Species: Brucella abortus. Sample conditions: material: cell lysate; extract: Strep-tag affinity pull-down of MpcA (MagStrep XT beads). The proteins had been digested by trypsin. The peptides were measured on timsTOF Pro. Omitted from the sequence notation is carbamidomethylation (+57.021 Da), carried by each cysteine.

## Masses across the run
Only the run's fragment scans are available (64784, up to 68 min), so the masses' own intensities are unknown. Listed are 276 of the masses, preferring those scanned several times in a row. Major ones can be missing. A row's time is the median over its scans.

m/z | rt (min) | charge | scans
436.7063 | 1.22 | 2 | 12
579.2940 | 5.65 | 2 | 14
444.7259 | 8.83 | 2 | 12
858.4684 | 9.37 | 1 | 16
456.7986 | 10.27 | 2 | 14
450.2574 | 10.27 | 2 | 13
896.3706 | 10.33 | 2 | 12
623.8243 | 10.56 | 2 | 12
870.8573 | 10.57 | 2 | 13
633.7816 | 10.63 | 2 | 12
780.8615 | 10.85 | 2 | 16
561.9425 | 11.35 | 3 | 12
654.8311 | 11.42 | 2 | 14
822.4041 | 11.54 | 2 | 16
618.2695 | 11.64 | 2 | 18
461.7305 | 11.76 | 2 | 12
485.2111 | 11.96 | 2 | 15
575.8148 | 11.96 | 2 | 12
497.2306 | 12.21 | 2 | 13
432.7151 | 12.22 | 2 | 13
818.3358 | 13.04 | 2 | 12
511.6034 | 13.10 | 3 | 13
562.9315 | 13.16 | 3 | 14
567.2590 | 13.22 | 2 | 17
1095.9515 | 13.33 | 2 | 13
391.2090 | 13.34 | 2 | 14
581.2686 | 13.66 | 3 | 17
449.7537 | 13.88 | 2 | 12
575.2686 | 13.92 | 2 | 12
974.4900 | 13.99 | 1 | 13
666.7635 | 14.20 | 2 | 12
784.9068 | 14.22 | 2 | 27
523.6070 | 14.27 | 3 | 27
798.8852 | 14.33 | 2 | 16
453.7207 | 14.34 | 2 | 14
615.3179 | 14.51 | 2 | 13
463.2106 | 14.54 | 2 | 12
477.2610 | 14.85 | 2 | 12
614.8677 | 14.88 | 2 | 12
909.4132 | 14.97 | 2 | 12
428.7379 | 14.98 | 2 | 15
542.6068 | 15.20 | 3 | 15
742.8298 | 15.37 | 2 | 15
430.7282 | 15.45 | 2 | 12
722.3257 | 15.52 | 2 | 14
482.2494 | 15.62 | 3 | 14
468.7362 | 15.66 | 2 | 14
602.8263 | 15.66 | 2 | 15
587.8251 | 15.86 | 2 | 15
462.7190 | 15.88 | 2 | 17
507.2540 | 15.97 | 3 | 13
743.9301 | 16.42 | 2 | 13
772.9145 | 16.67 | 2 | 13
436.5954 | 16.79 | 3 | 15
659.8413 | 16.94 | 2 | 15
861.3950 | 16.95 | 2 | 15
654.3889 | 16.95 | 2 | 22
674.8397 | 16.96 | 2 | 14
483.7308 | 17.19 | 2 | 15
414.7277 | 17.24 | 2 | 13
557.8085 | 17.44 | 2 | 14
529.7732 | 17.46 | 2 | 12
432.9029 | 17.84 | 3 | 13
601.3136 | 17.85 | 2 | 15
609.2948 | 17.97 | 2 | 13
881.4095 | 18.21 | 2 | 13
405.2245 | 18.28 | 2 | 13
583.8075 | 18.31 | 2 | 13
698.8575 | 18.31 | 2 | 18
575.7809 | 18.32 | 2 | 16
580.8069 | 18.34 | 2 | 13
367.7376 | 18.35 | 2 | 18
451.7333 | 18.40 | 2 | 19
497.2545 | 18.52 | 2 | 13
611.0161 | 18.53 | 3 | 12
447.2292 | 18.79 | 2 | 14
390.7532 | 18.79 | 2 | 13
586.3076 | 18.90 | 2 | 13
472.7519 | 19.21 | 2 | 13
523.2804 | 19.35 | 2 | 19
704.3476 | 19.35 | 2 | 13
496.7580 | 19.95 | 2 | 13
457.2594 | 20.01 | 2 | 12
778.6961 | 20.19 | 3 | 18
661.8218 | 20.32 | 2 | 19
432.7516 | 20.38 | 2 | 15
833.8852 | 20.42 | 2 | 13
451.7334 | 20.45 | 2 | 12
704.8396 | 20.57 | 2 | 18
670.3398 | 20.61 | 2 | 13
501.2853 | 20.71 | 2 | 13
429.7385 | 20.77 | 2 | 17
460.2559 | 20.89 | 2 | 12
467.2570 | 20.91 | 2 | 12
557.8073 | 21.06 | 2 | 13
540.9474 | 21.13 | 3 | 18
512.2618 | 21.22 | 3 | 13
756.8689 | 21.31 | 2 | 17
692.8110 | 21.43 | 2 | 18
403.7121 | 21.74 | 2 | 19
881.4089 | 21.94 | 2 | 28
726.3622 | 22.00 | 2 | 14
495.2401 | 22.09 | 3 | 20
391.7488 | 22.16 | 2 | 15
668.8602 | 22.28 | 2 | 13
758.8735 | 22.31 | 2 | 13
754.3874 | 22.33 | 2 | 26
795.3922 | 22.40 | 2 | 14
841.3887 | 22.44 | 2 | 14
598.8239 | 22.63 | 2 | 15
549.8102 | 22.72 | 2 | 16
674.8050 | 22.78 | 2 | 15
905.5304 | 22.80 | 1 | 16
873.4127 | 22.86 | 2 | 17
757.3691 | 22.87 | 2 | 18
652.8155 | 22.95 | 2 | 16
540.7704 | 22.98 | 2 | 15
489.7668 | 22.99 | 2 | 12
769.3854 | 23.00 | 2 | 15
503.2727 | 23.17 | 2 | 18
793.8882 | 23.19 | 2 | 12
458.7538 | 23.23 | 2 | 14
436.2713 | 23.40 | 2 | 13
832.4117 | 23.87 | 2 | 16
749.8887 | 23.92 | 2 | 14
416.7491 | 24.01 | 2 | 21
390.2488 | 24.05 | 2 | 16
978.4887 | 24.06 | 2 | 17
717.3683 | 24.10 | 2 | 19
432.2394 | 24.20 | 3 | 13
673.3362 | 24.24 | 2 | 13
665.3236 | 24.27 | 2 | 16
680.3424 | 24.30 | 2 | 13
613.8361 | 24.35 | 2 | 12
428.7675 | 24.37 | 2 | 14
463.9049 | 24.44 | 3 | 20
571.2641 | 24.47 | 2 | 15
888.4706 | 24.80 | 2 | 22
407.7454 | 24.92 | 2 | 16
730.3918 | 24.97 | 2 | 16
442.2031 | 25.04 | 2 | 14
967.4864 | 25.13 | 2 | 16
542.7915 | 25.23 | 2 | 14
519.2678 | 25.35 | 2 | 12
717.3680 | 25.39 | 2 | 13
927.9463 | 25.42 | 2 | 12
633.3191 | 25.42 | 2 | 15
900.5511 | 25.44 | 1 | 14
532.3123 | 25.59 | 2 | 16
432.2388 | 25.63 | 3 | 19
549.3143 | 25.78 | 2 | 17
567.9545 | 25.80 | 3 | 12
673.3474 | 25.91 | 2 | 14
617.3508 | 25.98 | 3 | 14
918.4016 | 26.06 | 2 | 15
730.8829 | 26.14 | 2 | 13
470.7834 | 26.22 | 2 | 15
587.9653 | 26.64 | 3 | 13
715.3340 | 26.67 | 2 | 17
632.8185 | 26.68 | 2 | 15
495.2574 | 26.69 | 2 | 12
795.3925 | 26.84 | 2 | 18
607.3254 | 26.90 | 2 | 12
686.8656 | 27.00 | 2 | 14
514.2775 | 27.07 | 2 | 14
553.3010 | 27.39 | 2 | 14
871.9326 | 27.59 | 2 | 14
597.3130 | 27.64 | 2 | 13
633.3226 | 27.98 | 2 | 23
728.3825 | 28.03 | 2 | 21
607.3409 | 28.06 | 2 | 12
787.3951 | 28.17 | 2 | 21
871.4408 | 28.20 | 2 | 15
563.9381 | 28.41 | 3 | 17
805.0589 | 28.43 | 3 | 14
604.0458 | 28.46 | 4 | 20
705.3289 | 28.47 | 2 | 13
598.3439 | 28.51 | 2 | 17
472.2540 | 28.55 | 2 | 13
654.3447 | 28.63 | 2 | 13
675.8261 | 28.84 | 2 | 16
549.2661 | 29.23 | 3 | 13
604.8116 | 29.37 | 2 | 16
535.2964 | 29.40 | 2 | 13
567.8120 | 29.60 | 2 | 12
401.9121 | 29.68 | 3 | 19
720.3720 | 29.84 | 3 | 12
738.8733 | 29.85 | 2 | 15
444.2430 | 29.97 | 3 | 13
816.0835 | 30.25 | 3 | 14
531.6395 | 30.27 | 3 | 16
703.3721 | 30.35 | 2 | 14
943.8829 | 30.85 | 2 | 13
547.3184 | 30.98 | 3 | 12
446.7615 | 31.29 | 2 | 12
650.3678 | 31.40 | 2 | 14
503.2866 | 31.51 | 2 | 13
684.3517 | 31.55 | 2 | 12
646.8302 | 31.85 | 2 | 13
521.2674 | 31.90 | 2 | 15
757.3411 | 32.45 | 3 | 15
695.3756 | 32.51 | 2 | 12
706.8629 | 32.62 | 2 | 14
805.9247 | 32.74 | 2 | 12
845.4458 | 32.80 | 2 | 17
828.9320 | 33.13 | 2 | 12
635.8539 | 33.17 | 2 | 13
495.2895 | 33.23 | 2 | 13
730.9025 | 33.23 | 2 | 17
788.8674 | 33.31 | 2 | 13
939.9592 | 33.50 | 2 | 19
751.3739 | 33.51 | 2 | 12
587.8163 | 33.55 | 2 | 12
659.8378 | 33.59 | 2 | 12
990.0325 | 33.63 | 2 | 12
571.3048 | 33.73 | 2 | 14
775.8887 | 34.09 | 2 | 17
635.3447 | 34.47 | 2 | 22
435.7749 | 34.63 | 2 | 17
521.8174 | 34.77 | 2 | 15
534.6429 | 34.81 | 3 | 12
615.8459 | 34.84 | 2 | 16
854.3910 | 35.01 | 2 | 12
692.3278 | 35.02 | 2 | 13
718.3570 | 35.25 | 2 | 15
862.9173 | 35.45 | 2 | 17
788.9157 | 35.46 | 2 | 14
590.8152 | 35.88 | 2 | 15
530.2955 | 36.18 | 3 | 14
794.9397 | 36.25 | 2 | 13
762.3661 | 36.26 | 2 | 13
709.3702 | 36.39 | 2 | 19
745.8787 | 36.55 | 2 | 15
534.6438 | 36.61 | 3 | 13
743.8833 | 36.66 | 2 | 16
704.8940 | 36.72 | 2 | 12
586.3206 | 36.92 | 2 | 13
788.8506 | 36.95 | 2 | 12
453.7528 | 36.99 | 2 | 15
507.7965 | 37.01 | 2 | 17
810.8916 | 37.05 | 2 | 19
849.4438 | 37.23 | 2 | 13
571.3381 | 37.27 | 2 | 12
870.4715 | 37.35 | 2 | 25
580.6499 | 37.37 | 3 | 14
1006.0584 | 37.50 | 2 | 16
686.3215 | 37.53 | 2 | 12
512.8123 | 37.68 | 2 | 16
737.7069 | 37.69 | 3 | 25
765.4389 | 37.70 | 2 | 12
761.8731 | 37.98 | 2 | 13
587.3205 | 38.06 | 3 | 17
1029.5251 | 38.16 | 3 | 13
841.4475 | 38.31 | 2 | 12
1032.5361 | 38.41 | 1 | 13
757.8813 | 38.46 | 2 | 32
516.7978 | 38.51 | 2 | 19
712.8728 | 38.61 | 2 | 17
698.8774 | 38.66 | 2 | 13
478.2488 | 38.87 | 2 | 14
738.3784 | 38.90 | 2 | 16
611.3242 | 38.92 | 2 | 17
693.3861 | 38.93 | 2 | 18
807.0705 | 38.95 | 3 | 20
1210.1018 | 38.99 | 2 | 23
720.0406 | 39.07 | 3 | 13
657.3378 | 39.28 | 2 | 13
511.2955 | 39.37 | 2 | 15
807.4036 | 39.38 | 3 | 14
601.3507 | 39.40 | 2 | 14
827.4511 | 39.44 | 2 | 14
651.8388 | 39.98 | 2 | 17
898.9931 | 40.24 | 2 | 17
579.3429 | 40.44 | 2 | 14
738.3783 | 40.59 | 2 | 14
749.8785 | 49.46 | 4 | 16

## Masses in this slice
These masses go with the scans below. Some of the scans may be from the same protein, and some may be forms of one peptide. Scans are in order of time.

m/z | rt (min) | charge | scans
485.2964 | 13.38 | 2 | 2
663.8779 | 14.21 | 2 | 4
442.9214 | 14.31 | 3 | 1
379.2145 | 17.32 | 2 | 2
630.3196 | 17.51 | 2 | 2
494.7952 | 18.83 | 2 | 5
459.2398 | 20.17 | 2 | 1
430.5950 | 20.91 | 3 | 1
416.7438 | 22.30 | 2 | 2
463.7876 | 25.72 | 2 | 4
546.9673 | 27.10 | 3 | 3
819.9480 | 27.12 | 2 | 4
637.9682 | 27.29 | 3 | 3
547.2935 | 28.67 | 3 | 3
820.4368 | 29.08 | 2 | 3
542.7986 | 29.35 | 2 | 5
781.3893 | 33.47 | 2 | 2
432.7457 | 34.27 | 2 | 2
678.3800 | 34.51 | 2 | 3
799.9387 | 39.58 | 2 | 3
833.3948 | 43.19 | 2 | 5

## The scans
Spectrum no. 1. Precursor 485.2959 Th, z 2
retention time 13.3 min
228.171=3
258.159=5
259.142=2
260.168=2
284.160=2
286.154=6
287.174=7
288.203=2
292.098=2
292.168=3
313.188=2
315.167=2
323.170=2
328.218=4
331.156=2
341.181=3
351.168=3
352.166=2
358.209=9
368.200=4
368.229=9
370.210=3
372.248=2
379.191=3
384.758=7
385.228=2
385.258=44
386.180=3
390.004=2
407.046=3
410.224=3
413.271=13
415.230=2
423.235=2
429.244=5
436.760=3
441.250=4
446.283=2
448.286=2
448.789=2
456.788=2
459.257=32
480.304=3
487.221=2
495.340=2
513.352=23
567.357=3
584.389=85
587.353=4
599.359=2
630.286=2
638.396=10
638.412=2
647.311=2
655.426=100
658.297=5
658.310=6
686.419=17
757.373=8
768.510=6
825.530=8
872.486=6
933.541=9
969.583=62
Peak labels:
288.203	y2+
385.258	y3+
513.352	y4+
584.389	y5+
655.426	y6+
328.218	y6++
768.510	y7+
384.758	y7++
825.530	y8+
413.271	y8++
456.788	y9++
315.167	b4+
368.229	y3-NH3+
495.340	y4-H2O+
567.357	y5-NH3+
638.396	y6-NH3+
287.174	a4+
969.583	precursor+
313.188	int. GLAA
Proposed peptide: GSGLAAKPLR
Reliability: 99%
Protein: Translocation and assembly module TamB C-terminal domain-containing protein (BruAb1_0049, Q57FW7)

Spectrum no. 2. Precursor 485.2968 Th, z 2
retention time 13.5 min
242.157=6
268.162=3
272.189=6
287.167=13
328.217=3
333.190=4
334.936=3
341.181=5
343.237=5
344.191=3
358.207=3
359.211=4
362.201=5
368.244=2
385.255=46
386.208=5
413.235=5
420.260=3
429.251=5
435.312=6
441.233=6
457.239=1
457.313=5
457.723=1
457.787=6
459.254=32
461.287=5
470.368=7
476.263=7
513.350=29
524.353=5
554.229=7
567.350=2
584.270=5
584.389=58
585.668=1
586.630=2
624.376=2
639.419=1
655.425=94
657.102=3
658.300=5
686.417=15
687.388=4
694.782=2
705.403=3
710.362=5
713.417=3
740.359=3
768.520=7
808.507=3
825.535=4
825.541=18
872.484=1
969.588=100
Same precursor as scan 1 and at about the same time. Recurring here: that scan's y3+, y4+, y5+, y6+, y6++, y7+ and y8+.
Peak labels:
385.255	y3+
513.350	y4+
584.389	y5+
655.425	y6+
328.217	y6++
768.520	y7+
825.535	y8+
386.208	b5+
457.239	b6+
808.507	y8-NH3+
333.190	b8-NH3++
358.207	a5+
969.588	precursor+
Proposed peptide: GSGLAAKPLR
Reliability: 99%
Protein: Translocation and assembly module TamB C-terminal domain-containing protein (BruAb1_0049, Q57FW7)

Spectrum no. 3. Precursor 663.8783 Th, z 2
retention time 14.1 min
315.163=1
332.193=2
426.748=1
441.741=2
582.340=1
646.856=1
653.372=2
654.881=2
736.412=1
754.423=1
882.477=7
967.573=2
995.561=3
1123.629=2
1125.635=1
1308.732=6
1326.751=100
Peak labels:
332.193	y3+
582.340	b6+
653.372	b7+
754.423	b8+
882.477	b9+
441.741	b9++
995.561	b10+
1123.629	b11+
315.163	y3-NH3+
736.412	b8-H2O+
967.573	a10+
654.881	precursor-H2O++
1326.751	precursor+
Proposed peptide: RPGVATATQLQGK
Reliability: 99%
Protein: Bifunctional purine biosynthesis protein PurH (purH, Q57B71)

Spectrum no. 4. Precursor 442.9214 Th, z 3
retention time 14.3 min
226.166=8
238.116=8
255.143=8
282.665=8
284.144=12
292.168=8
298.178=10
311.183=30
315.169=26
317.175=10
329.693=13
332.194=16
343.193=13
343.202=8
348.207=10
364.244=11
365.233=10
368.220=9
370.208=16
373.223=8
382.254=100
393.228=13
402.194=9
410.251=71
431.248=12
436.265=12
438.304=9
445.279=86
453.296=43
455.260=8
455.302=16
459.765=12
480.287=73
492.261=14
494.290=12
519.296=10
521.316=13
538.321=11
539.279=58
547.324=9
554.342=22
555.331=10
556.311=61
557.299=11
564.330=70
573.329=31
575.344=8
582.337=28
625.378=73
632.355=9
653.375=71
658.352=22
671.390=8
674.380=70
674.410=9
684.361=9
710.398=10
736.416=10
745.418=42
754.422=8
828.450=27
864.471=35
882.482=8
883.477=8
Same neutral mass as scan 3, in a different charge state and at about the same time. The peaks in common include scan 3's b6+, b7+, b8+, b9+ and y3+.
Peak labels:
332.194	y3+
445.279	y4+
674.380	y6+
745.418	y7+
311.183	b3+
410.251	b4+
582.337	b6+
653.375	b7+
754.422	b8+
882.482	b9+
315.169	y3-NH3+
556.311	y5-NH3+
393.228	b4-NH3+
564.330	b6-H2O+
282.665	b6-H2O++
736.416	b8-H2O+
864.471	b9-H2O+
226.166	a2+
554.342	a6+
625.378	a7+
370.208	int. QLQ
883.477	b9+ M+1
Proposed peptide: RPGVATATQLQGK
Reliability: 99%
Protein: Bifunctional purine biosynthesis protein PurH (purH, Q57B71)

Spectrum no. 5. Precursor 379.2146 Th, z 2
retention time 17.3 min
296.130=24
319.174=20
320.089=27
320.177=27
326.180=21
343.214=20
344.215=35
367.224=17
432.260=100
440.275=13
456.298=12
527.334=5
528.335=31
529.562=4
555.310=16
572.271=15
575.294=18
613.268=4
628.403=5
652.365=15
Peak labels:
319.174	y3+
432.260	y4+
527.334	y5-H2O+
Proposed peptide: DPLISGR
Reliability: 90%
Protein: Translocation and assembly module TamB C-terminal domain-containing protein (BruAb1_0049, Q57FW7)

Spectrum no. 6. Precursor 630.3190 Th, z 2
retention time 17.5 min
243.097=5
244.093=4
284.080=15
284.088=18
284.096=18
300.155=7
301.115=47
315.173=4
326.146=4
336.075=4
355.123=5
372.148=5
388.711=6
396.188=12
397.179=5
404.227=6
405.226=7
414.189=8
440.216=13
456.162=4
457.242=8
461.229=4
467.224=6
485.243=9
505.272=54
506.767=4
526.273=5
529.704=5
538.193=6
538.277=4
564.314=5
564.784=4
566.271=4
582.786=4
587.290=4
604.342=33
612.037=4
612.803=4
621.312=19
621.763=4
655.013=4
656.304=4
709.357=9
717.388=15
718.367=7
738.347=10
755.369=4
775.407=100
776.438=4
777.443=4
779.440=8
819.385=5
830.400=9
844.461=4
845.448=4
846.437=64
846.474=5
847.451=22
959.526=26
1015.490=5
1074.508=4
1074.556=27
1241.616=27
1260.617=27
Peak labels:
404.227	y4+
505.272	y5+
604.342	y6+
775.407	y8+
846.437	y9+
959.526	y10+
1074.556	y11+
301.115	b3+
485.243	b5+
656.304	b7+
755.369	b8+
284.088	b3-NH3+
396.188	b4-H2O+
397.179	b4-NH3+
467.224	b5-H2O+
738.347	b8-NH3+
457.242	a5+
621.312	precursor-H2O++
244.093	int. QD
300.155	int. DLA
Proposed peptide: GQDLAGNVTGTAR
Reliability: 99%
Protein: Translocation and assembly module TamB C-terminal domain-containing protein (BruAb1_0049, Q57FW7)

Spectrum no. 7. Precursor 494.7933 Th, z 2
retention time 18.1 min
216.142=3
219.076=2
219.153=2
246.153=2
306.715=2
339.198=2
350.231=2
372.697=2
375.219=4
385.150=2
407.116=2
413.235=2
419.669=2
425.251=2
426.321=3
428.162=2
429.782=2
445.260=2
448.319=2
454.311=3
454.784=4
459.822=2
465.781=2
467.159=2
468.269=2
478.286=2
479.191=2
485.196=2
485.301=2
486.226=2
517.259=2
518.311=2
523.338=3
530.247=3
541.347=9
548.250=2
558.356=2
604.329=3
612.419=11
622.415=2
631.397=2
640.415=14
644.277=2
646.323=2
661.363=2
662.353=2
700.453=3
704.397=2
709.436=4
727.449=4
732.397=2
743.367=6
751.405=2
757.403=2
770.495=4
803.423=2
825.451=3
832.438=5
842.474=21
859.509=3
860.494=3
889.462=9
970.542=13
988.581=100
Peak labels:
454.311	b4+
541.347	b5+
640.415	b6+
727.449	b7+
842.474	b8+
517.259	y5-H2O+
523.338	b5-H2O+
709.436	b7-H2O+
825.451	b8-NH3+
426.321	a4+
612.419	a6+
988.581	precursor+
Proposed peptide: RALLSVSDK
Reliability: 98%
Protein: Bifunctional purine biosynthesis protein PurH (purH, Q57B71)

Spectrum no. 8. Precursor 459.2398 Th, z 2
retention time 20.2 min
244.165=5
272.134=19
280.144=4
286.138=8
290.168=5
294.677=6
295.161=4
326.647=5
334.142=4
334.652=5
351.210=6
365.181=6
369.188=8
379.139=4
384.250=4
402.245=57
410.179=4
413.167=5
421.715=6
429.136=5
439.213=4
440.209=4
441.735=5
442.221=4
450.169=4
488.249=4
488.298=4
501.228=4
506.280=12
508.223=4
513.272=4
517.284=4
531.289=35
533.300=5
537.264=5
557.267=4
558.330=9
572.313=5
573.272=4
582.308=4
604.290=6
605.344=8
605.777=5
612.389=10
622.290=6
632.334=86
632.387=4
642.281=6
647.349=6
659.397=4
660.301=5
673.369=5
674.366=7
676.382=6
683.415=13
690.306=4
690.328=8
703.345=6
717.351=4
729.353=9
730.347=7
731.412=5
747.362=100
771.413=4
Peak labels:
402.245	y4+
531.289	y5+
632.334	y6+
747.362	y7+
286.138	b3+
272.134	y3-NH3+
513.272	y5-H2O+
729.353	y7-H2O+
365.181	y7-H2O++
Proposed peptide: GLDTELGGR
Reliability: 98%
Protein: Translocation and assembly module TamB C-terminal domain-containing protein (BruAb1_0049, Q57FW7)

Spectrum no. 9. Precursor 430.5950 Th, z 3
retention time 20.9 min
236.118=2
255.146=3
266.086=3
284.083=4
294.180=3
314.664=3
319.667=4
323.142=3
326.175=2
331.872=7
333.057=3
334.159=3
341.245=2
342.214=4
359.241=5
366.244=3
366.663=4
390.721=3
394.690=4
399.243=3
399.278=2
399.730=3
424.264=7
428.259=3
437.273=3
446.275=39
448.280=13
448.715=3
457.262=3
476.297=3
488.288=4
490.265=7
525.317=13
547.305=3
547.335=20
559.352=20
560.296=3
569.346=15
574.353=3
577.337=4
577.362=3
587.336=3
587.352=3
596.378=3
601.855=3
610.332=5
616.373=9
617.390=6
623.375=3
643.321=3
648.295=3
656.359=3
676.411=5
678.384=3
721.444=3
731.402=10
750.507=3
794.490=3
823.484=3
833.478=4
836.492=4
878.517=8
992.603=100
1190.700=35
Peak labels:
569.346	y5+
448.280	y8++
992.603	y9+
547.335	y10++
1190.700	y11+
721.444	b7+
255.146	y2-NH3+
878.517	y8-NH3+
488.288	y9-NH3++
587.336	y11-NH3++
476.297	b5-H2O+
Proposed peptide: VPTPVARPTVPR
Reliability: 70%
Lower-ranked matches: none of these, 30%
Protein: Translocation and assembly module TamB C-terminal domain-containing protein (BruAb1_0049, Q57FW7), if the peptide is right

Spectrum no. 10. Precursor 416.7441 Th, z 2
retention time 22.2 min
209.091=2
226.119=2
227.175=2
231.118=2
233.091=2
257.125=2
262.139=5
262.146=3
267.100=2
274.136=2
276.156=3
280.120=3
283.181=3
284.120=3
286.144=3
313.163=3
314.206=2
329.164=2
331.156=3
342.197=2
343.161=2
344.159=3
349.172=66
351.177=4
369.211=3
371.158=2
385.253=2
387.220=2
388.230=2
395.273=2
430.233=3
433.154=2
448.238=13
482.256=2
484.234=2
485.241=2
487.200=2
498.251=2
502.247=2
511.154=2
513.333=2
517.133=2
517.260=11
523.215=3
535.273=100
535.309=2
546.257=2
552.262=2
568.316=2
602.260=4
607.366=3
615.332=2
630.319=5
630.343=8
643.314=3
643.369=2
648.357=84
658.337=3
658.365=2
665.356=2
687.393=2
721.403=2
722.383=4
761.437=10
Peak labels:
262.139	y2+
349.172	y3+
448.238	y4+
535.273	y5+
648.357	y6+
761.437	y7+
331.156	y3-H2O+
430.233	y4-H2O+
517.260	y5-H2O+
630.343	y6-H2O+
227.175	int. LL
314.206	int. LLS
387.220	int. LSVS
Proposed peptide: ALLSVSDK
Reliability: 99%
Protein: Bifunctional purine biosynthesis protein PurH (purH, Q57B71)

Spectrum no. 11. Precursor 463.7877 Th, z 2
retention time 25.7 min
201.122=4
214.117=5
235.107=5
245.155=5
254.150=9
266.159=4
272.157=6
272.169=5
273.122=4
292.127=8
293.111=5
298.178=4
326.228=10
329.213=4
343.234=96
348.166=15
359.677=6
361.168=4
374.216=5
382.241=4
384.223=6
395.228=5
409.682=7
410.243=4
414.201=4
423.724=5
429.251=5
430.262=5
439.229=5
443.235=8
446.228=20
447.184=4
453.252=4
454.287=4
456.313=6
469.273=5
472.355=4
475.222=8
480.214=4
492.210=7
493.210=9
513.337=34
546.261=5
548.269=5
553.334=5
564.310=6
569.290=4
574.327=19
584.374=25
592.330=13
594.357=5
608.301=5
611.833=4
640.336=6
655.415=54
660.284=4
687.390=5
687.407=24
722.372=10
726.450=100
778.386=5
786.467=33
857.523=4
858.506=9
Peak labels:
343.234	y3+
456.313	y4+
513.337	y5+
584.374	y6+
655.415	y7+
726.450	y8+
201.122	b2+
272.157	b3+
254.150	b3-H2O+
453.252	b6-H2O+
214.117	int. AAA
Proposed peptide: SIAAAGIPVK
Reliability: 99%
Protein: Bifunctional purine biosynthesis protein PurH (purH, Q57B71)

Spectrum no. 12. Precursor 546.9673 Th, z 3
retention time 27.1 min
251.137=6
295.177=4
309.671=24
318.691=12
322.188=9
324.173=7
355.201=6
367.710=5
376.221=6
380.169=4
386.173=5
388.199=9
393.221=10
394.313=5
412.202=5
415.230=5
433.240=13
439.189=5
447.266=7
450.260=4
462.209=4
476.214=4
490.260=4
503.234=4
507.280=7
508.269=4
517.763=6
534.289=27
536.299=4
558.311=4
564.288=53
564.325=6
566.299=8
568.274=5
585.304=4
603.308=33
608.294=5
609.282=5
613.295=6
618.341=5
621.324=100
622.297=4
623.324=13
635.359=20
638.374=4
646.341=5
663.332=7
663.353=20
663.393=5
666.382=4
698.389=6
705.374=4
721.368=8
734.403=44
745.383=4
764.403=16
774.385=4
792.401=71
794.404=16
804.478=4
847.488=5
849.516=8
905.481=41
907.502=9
Peak labels:
376.221	y4+
433.240	y5+
534.289	y6+
621.324	y7+
734.403	y8+
367.710	y8++
847.488	y9+
322.188	b3+
393.221	b4+
564.288	b6+
663.353	b7+
792.401	b8+
905.481	b9+
415.230	y5-H2O+
603.308	y7-H2O+
646.341	b7-NH3+
774.385	b8-H2O+
623.324	b13-H2O++
635.359	a7+
764.403	a8+
380.169	int. HANG
Proposed peptide: ALHANGVEILSTGGTAK
Reliability: 99%
Protein: Bifunctional purine biosynthesis protein PurH (purH, Q57B71)

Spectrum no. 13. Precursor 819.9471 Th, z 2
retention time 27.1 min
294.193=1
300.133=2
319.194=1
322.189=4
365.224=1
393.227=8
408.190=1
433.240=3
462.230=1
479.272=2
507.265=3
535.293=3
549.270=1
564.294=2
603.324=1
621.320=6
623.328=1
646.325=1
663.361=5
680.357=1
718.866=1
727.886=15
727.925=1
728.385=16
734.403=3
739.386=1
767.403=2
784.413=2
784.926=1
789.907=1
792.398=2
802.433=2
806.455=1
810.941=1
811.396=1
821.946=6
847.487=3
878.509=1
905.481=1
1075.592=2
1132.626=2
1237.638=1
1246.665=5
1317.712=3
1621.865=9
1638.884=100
The same neutral mass as scan 12, in a different charge state and at about the same time. Shared peaks include scan 12's b6+, b7+, b8+, b9+, y5+, y7+, y8+ and y9+.
Peak labels:
319.194	y3+
433.240	y5+
621.320	y7+
734.403	y8+
847.487	y9+
1075.592	y11+
1132.626	y12+
1246.665	y13+
1317.712	y14+
727.886	y15++
784.413	y16++
322.189	b3+
393.227	b4+
507.265	b5+
564.294	b6+
663.361	b7+
792.398	b8+
905.481	b9+
718.866	y15-H2O++
646.325	b7-NH3+
623.328	b13-H2O++
294.193	a3+
479.272	a5+
810.941	precursor-H2O++
1638.884	precursor+
728.385	y15++ M+1
Proposed peptide: ALHANGVEILSTGGTAK
Reliability: 99%
Protein: Bifunctional purine biosynthesis protein PurH (purH, Q57B71)

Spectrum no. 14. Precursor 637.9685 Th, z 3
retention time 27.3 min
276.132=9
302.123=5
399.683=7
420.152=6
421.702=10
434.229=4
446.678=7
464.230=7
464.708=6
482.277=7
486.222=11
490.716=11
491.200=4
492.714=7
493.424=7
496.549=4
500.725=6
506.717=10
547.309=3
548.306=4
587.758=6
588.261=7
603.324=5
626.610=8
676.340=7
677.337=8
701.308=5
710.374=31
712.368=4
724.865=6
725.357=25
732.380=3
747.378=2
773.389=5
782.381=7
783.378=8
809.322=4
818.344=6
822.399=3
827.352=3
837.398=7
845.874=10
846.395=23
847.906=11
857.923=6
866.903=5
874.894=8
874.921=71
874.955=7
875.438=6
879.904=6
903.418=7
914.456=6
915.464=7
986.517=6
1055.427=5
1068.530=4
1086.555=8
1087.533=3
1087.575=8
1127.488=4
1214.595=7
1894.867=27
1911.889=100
Peak labels:
434.229	y4+
547.309	y5+
710.374	y6+
914.456	y8+
1086.555	y10+
1214.595	y11+
676.340	y12++
724.865	y13++
846.395	y15++
874.921	y16++
1068.530	y10-H2O+
837.398	y15-H2O++
809.322	b7-NH3+
490.716	b9-H2O++
491.200	b9-NH3++
874.894	b16-NH3++
1911.889	precursor+
464.230	int. PHQT
915.464	y8+ M+1
Proposed peptide: YGENPHQTAGFYLTGEK
Reliability: 99%
Protein: Bifunctional purine biosynthesis protein PurH (purH, Q57B71)

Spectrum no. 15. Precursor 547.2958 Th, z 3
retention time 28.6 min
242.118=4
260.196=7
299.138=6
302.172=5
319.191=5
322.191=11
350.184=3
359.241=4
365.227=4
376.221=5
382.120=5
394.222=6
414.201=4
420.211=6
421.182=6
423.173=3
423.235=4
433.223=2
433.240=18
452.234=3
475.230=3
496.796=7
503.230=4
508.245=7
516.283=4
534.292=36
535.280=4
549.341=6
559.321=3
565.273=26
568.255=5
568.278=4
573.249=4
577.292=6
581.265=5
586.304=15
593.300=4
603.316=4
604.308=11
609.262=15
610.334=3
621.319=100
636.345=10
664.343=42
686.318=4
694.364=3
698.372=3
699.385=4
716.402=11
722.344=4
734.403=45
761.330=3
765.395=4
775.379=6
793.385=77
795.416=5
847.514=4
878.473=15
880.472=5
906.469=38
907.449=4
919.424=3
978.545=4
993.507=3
Against scan 12, this peptide measures about 0.99 Da heavier. Shared peaks include that scan's b3+, y4+, y5+, y6+, y7+ and y8+. Shifted by that mass: that scan's b6+ to 565.273, b7+ to 664.343, b8+ to 793.385, b9+ to 906.469.
Peak labels:
319.191	y3+
376.221	y4+
433.240	y5+
534.292	y6+
621.319	y7+
734.403	y8+
322.191	b3+
508.245	b5+
565.273	b6+
664.343	b7+
793.385	b8+
906.469	b9+
604.308	b12++
302.172	y3-NH3+
516.283	y6-H2O+
603.316	y7-H2O+
716.402	y8-H2O+
775.379	b8-H2O+
636.345	a7+
765.395	a8+
878.473	a9+
Proposed peptide: ALHAN[Deamidated]GVEILSTGGTAK
Reliability: 95%
Protein: Bifunctional purine biosynthesis protein PurH (purH, Q57B71)

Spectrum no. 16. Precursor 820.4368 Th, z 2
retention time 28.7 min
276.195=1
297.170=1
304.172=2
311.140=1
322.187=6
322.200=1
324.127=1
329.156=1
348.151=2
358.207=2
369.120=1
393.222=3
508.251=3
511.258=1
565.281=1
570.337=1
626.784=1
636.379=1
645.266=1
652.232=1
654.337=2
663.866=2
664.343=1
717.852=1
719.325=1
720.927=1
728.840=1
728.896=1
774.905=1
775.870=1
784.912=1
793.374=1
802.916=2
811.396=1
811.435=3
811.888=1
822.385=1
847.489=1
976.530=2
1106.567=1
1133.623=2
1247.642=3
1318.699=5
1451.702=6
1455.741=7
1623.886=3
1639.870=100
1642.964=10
Same neutral mass as scan 15, in a different charge state and at about the same time. Recurring here: that scan's b3+, b5+, b6+, b7+ and b8+.
Peak labels:
847.489	y9+
976.530	y10+
1247.642	y13+
1318.699	y14+
1455.741	y15+
784.912	y16++
322.187	b3+
393.222	b4+
508.251	b5+
565.281	b6+
664.343	b7+
793.374	b8+
1106.567	b11+
358.207	y4-H2O+
304.172	b3-H2O+
811.435	precursor-H2O++
1639.870	precursor+
324.127	int. HAN[Deamidated]
Proposed peptide: ALHAN[Deamidated]GVEILSTGGTAK
Reliability: 99%
Protein: Bifunctional purine biosynthesis protein PurH (purH, Q57B71)

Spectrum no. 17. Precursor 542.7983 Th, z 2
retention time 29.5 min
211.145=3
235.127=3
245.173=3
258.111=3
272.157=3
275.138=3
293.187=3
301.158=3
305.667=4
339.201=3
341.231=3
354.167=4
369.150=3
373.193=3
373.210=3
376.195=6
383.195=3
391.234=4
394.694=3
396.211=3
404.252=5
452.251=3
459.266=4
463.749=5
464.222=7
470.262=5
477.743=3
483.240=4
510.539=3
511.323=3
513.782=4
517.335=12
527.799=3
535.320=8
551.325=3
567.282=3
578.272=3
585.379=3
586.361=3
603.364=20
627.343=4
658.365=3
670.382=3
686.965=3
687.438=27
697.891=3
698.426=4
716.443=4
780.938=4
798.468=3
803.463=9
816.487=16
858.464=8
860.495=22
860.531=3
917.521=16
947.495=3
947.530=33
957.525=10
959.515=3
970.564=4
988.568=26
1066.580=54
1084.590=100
Peak labels:
603.364	y5+
716.443	y6+
860.495	y8+
947.530	y9+
369.150	b4+
376.195	y3-NH3+
464.222	b5-H2O+
1084.590	precursor+
Proposed peptide: HSGSLPLAFR
Reliability: 99%
Protein: Bifunctional purine biosynthesis protein PurH (purH, Q57B71)

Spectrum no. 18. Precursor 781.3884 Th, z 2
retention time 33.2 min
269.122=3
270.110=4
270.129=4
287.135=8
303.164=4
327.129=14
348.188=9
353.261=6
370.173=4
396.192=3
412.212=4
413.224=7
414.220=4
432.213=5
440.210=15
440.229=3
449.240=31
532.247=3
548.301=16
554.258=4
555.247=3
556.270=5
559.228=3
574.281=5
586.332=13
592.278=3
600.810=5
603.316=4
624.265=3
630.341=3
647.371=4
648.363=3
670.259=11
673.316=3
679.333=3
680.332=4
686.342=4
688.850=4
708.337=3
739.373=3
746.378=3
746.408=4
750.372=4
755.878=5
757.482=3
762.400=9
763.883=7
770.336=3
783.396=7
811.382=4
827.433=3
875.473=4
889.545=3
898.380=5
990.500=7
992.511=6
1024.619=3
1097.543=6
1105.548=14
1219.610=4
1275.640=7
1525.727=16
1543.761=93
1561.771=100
Peak labels:
348.188	y3+
449.240	y4+
548.301	y5+
647.371	y6+
762.400	y7+
875.473	y8+
990.500	y9+
1105.548	y10+
1275.640	y12+
688.850	y13++
287.135	b3+
432.213	y4-NH3+
630.341	y6-NH3+
600.810	y11-H2O++
680.332	y13-NH3++
269.122	b3-H2O+
270.110	b3-NH3+
327.129	b4-NH3+
440.210	b5-NH3+
554.258	b6-H2O+
555.247	b6-NH3+
670.259	b7-NH3+
898.380	b9-NH3+
1561.771	precursor+
Proposed peptide: QGTGLDDLDVVTNSK
Reliability: 99%
Protein: Translocation and assembly module TamB C-terminal domain-containing protein (BruAb1_0049, Q57FW7)

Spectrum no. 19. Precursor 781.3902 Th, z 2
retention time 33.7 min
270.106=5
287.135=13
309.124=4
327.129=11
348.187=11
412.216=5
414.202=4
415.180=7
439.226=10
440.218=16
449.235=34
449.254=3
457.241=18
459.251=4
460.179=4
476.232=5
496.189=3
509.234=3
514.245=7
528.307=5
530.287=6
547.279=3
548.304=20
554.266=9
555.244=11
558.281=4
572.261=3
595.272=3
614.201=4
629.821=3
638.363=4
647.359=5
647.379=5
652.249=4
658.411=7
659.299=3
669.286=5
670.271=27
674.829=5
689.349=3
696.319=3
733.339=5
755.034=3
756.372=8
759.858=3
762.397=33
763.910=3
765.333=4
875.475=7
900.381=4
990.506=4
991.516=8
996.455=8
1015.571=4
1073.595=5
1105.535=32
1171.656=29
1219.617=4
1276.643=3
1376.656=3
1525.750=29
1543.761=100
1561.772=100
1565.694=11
The same precursor as scan 18 and at about the same time. The peaks in common include scan 18's y3+, y4+, y5+, y6+, y7+, y8+, y9+ and y10+.
Peak labels:
348.187	y3+
449.235	y4+
548.304	y5+
647.379	y6+
762.397	y7+
875.475	y8+
990.506	y9+
1105.535	y10+
287.135	b3+
457.241	b5+
572.261	b6+
530.287	y5-H2O+
270.106	b3-NH3+
327.129	b4-NH3+
439.226	b5-H2O+
440.218	b5-NH3+
555.244	b6-NH3+
669.286	b7-H2O+
670.271	b7-NH3+
996.455	b10-H2O+
1561.772	precursor+
Proposed peptide: QGTGLDDLDVVTNSK
Reliability: 99%
Protein: Translocation and assembly module TamB C-terminal domain-containing protein (BruAb1_0049, Q57FW7)

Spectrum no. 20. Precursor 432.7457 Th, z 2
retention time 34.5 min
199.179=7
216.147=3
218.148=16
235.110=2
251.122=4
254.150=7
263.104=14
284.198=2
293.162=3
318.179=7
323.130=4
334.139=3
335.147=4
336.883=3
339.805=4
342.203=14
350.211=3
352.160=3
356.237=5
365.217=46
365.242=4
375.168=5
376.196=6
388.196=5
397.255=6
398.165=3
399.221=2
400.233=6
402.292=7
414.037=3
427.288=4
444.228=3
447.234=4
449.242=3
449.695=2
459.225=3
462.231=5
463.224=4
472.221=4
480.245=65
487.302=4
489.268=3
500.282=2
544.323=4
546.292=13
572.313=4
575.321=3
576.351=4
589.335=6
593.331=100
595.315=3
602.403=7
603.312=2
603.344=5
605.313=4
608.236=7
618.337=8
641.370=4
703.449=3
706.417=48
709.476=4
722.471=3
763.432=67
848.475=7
Peak labels:
218.148	y2+
365.217	y3+
480.245	y4+
593.331	y5+
706.417	y6+
763.432	y7+
462.231	y4-H2O+
463.224	y4-NH3+
575.321	y5-H2O+
254.150	b3-H2O+
235.110	int. DF-CO
263.104	int. DF
284.198	int. GLI
334.139	int. DFA
342.203	int. LID
399.221	int. GLID
489.268	int. LIDF
Proposed peptide: TGLIDFAK
Reliability: 99%
Protein: Bifunctional purine biosynthesis protein PurH (purH, Q57B71)

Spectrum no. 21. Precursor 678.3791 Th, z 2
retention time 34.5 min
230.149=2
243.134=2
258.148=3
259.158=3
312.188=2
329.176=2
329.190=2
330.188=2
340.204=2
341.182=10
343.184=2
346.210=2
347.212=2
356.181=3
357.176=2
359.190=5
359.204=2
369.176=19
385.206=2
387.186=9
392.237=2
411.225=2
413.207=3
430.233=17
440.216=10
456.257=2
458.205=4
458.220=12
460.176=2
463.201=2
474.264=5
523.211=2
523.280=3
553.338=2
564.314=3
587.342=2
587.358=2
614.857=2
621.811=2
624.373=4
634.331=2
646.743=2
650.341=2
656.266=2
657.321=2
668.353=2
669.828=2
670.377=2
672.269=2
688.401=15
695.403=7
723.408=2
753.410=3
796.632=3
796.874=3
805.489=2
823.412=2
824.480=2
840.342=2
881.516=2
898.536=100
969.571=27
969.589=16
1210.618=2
Peak labels:
346.210	y4+
474.264	y5+
587.358	y6+
688.401	y7+
898.536	y9+
969.571	y10+
387.186	b4+
458.220	b5+
668.353	b7+
258.148	y3-NH3+
329.176	y4-NH3+
670.377	y7-H2O+
392.237	y8-H2O++
881.516	y9-NH3+
369.176	b4-H2O+
440.216	b5-H2O+
650.341	b7-H2O+
359.190	a4+
312.188	int. PLT
624.373	int. PLTLQA
Proposed peptide: ESGLAPLTLQAAGK
Reliability: 90%
Protein: Translocation and assembly module TamB C-terminal domain-containing protein (BruAb1_0049, Q57FW7)

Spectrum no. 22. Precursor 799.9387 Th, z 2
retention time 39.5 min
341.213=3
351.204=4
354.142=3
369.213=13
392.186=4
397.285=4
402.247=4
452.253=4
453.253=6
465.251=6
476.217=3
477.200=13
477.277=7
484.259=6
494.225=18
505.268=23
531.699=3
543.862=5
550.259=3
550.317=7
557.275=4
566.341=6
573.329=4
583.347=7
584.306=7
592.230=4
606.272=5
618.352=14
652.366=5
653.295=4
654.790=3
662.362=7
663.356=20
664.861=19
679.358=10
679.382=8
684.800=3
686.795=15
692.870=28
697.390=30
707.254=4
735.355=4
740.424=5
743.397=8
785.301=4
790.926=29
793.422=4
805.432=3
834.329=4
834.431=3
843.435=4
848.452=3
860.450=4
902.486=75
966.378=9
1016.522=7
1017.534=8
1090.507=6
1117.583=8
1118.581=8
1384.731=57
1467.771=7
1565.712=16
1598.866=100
Peak labels:
402.247	y3+
663.356	y5+
805.432	y7+
902.486	y8+
1016.522	y9+
1117.583	y10+
1384.731	y13+
692.870	y13++
743.397	y14++
369.213	b4+
583.347	b6+
697.390	b7+
1467.771	y14-H2O+
351.204	b4-H2O+
679.382	b7-H2O+
848.452	b9-NH3+
790.926	precursor-H2O++
1598.866	precursor+
1017.534	y9+ M+1
1118.581	y10+ M+1
Proposed peptide: ITGPLTNPAANFNLR
Reliability: 99%
Protein: Translocation and assembly module TamB C-terminal domain-containing protein (BruAb1_0049, Q57FW7)

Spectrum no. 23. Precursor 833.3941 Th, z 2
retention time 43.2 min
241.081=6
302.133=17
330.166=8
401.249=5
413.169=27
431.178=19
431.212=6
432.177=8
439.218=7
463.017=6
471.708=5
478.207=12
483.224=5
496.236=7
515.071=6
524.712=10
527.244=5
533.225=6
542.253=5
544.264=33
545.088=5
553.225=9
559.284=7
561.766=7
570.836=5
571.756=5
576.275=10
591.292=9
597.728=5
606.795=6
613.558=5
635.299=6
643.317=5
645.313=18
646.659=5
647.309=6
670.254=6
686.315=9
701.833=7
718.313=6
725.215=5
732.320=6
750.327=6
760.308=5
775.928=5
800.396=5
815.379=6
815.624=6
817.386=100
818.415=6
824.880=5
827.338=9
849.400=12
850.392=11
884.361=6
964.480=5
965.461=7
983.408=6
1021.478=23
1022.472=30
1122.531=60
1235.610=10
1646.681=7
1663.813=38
Peak labels:
478.207	y4+
591.292	y5+
817.386	y7+
1021.478	y9+
1122.531	y10+
561.766	y10++
1235.610	y11+
302.133	b3+
431.178	b4+
544.264	b5+
645.313	b6+
849.400	b8+
413.169	b4-H2O+
824.880	precursor-NH3++
330.166	int. SEI
431.212	int. SEIT
1022.472	y9+ M+1
Proposed peptide: DVSEITGFPEIMDGR
Reliability: 99%
Protein: Bifunctional purine biosynthesis protein PurH (purH, Q57B71)

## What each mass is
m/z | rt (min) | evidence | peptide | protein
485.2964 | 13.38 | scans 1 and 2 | GSGLAAKPLR | Translocation and assembly module TamB C-terminal domain-containing protein (Q57FW7)
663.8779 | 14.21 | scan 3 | RPGVATATQLQGK | purH
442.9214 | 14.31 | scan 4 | RPGVATATQLQGK | purH
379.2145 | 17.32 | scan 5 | DPLISGR | Translocation and assembly module TamB C-terminal domain-containing protein (Q57FW7)
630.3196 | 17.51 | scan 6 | GQDLAGNVTGTAR | Translocation and assembly module TamB C-terminal domain-containing protein (Q57FW7)
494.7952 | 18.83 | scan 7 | RALLSVSDK | purH
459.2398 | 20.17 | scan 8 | GLDTELGGR | Translocation and assembly module TamB C-terminal domain-containing protein (Q57FW7)
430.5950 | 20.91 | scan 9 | VPTPVARPTVPR (uncertain) | Translocation and assembly module TamB C-terminal domain-containing protein (Q57FW7), if the peptide is right
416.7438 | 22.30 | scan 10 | ALLSVSDK | purH
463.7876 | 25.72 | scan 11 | SIAAAGIPVK | purH
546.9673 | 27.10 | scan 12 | ALHANGVEILSTGGTAK | purH
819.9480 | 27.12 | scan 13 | ALHANGVEILSTGGTAK | purH
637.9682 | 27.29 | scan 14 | YGENPHQTAGFYLTGEK | purH
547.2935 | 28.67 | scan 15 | ALHAN[Deamidated]GVEILSTGGTAK | purH
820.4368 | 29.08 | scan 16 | ALHAN[Deamidated]GVEILSTGGTAK | purH
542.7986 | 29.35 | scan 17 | HSGSLPLAFR | purH
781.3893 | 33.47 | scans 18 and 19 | QGTGLDDLDVVTNSK | Translocation and assembly module TamB C-terminal domain-containing protein (Q57FW7)
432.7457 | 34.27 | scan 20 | TGLIDFAK | purH
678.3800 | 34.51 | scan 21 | ESGLAPLTLQAAGK | Translocation and assembly module TamB C-terminal domain-containing protein (Q57FW7)
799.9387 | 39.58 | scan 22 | ITGPLTNPAANFNLR | Translocation and assembly module TamB C-terminal domain-containing protein (Q57FW7)
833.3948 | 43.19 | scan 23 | DVSEITGFPEIMDGR | purH

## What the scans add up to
- Scans 1, 2, 5, 6, 8, 18, 19, 21 and 22: 7 peptides of Translocation and assembly module TamB C-terminal domain-containing protein (BruAb1_0049, Q57FW7). These scans cover residues 1059-1110, 1286-1292, 1368-1376 and 1504-1518 of its 1579 residues. Scan 9 may belong here too.
- Scans 3, 4, 7, 10, 11, 12, 13, 14, 15, 16, 17, 20 and 23: 9 peptides of Bifunctional purine biosynthesis protein PurH (purH, Q57B71). These scans cover residues 18-76, 173-182 and 228-257 of its 538 residues.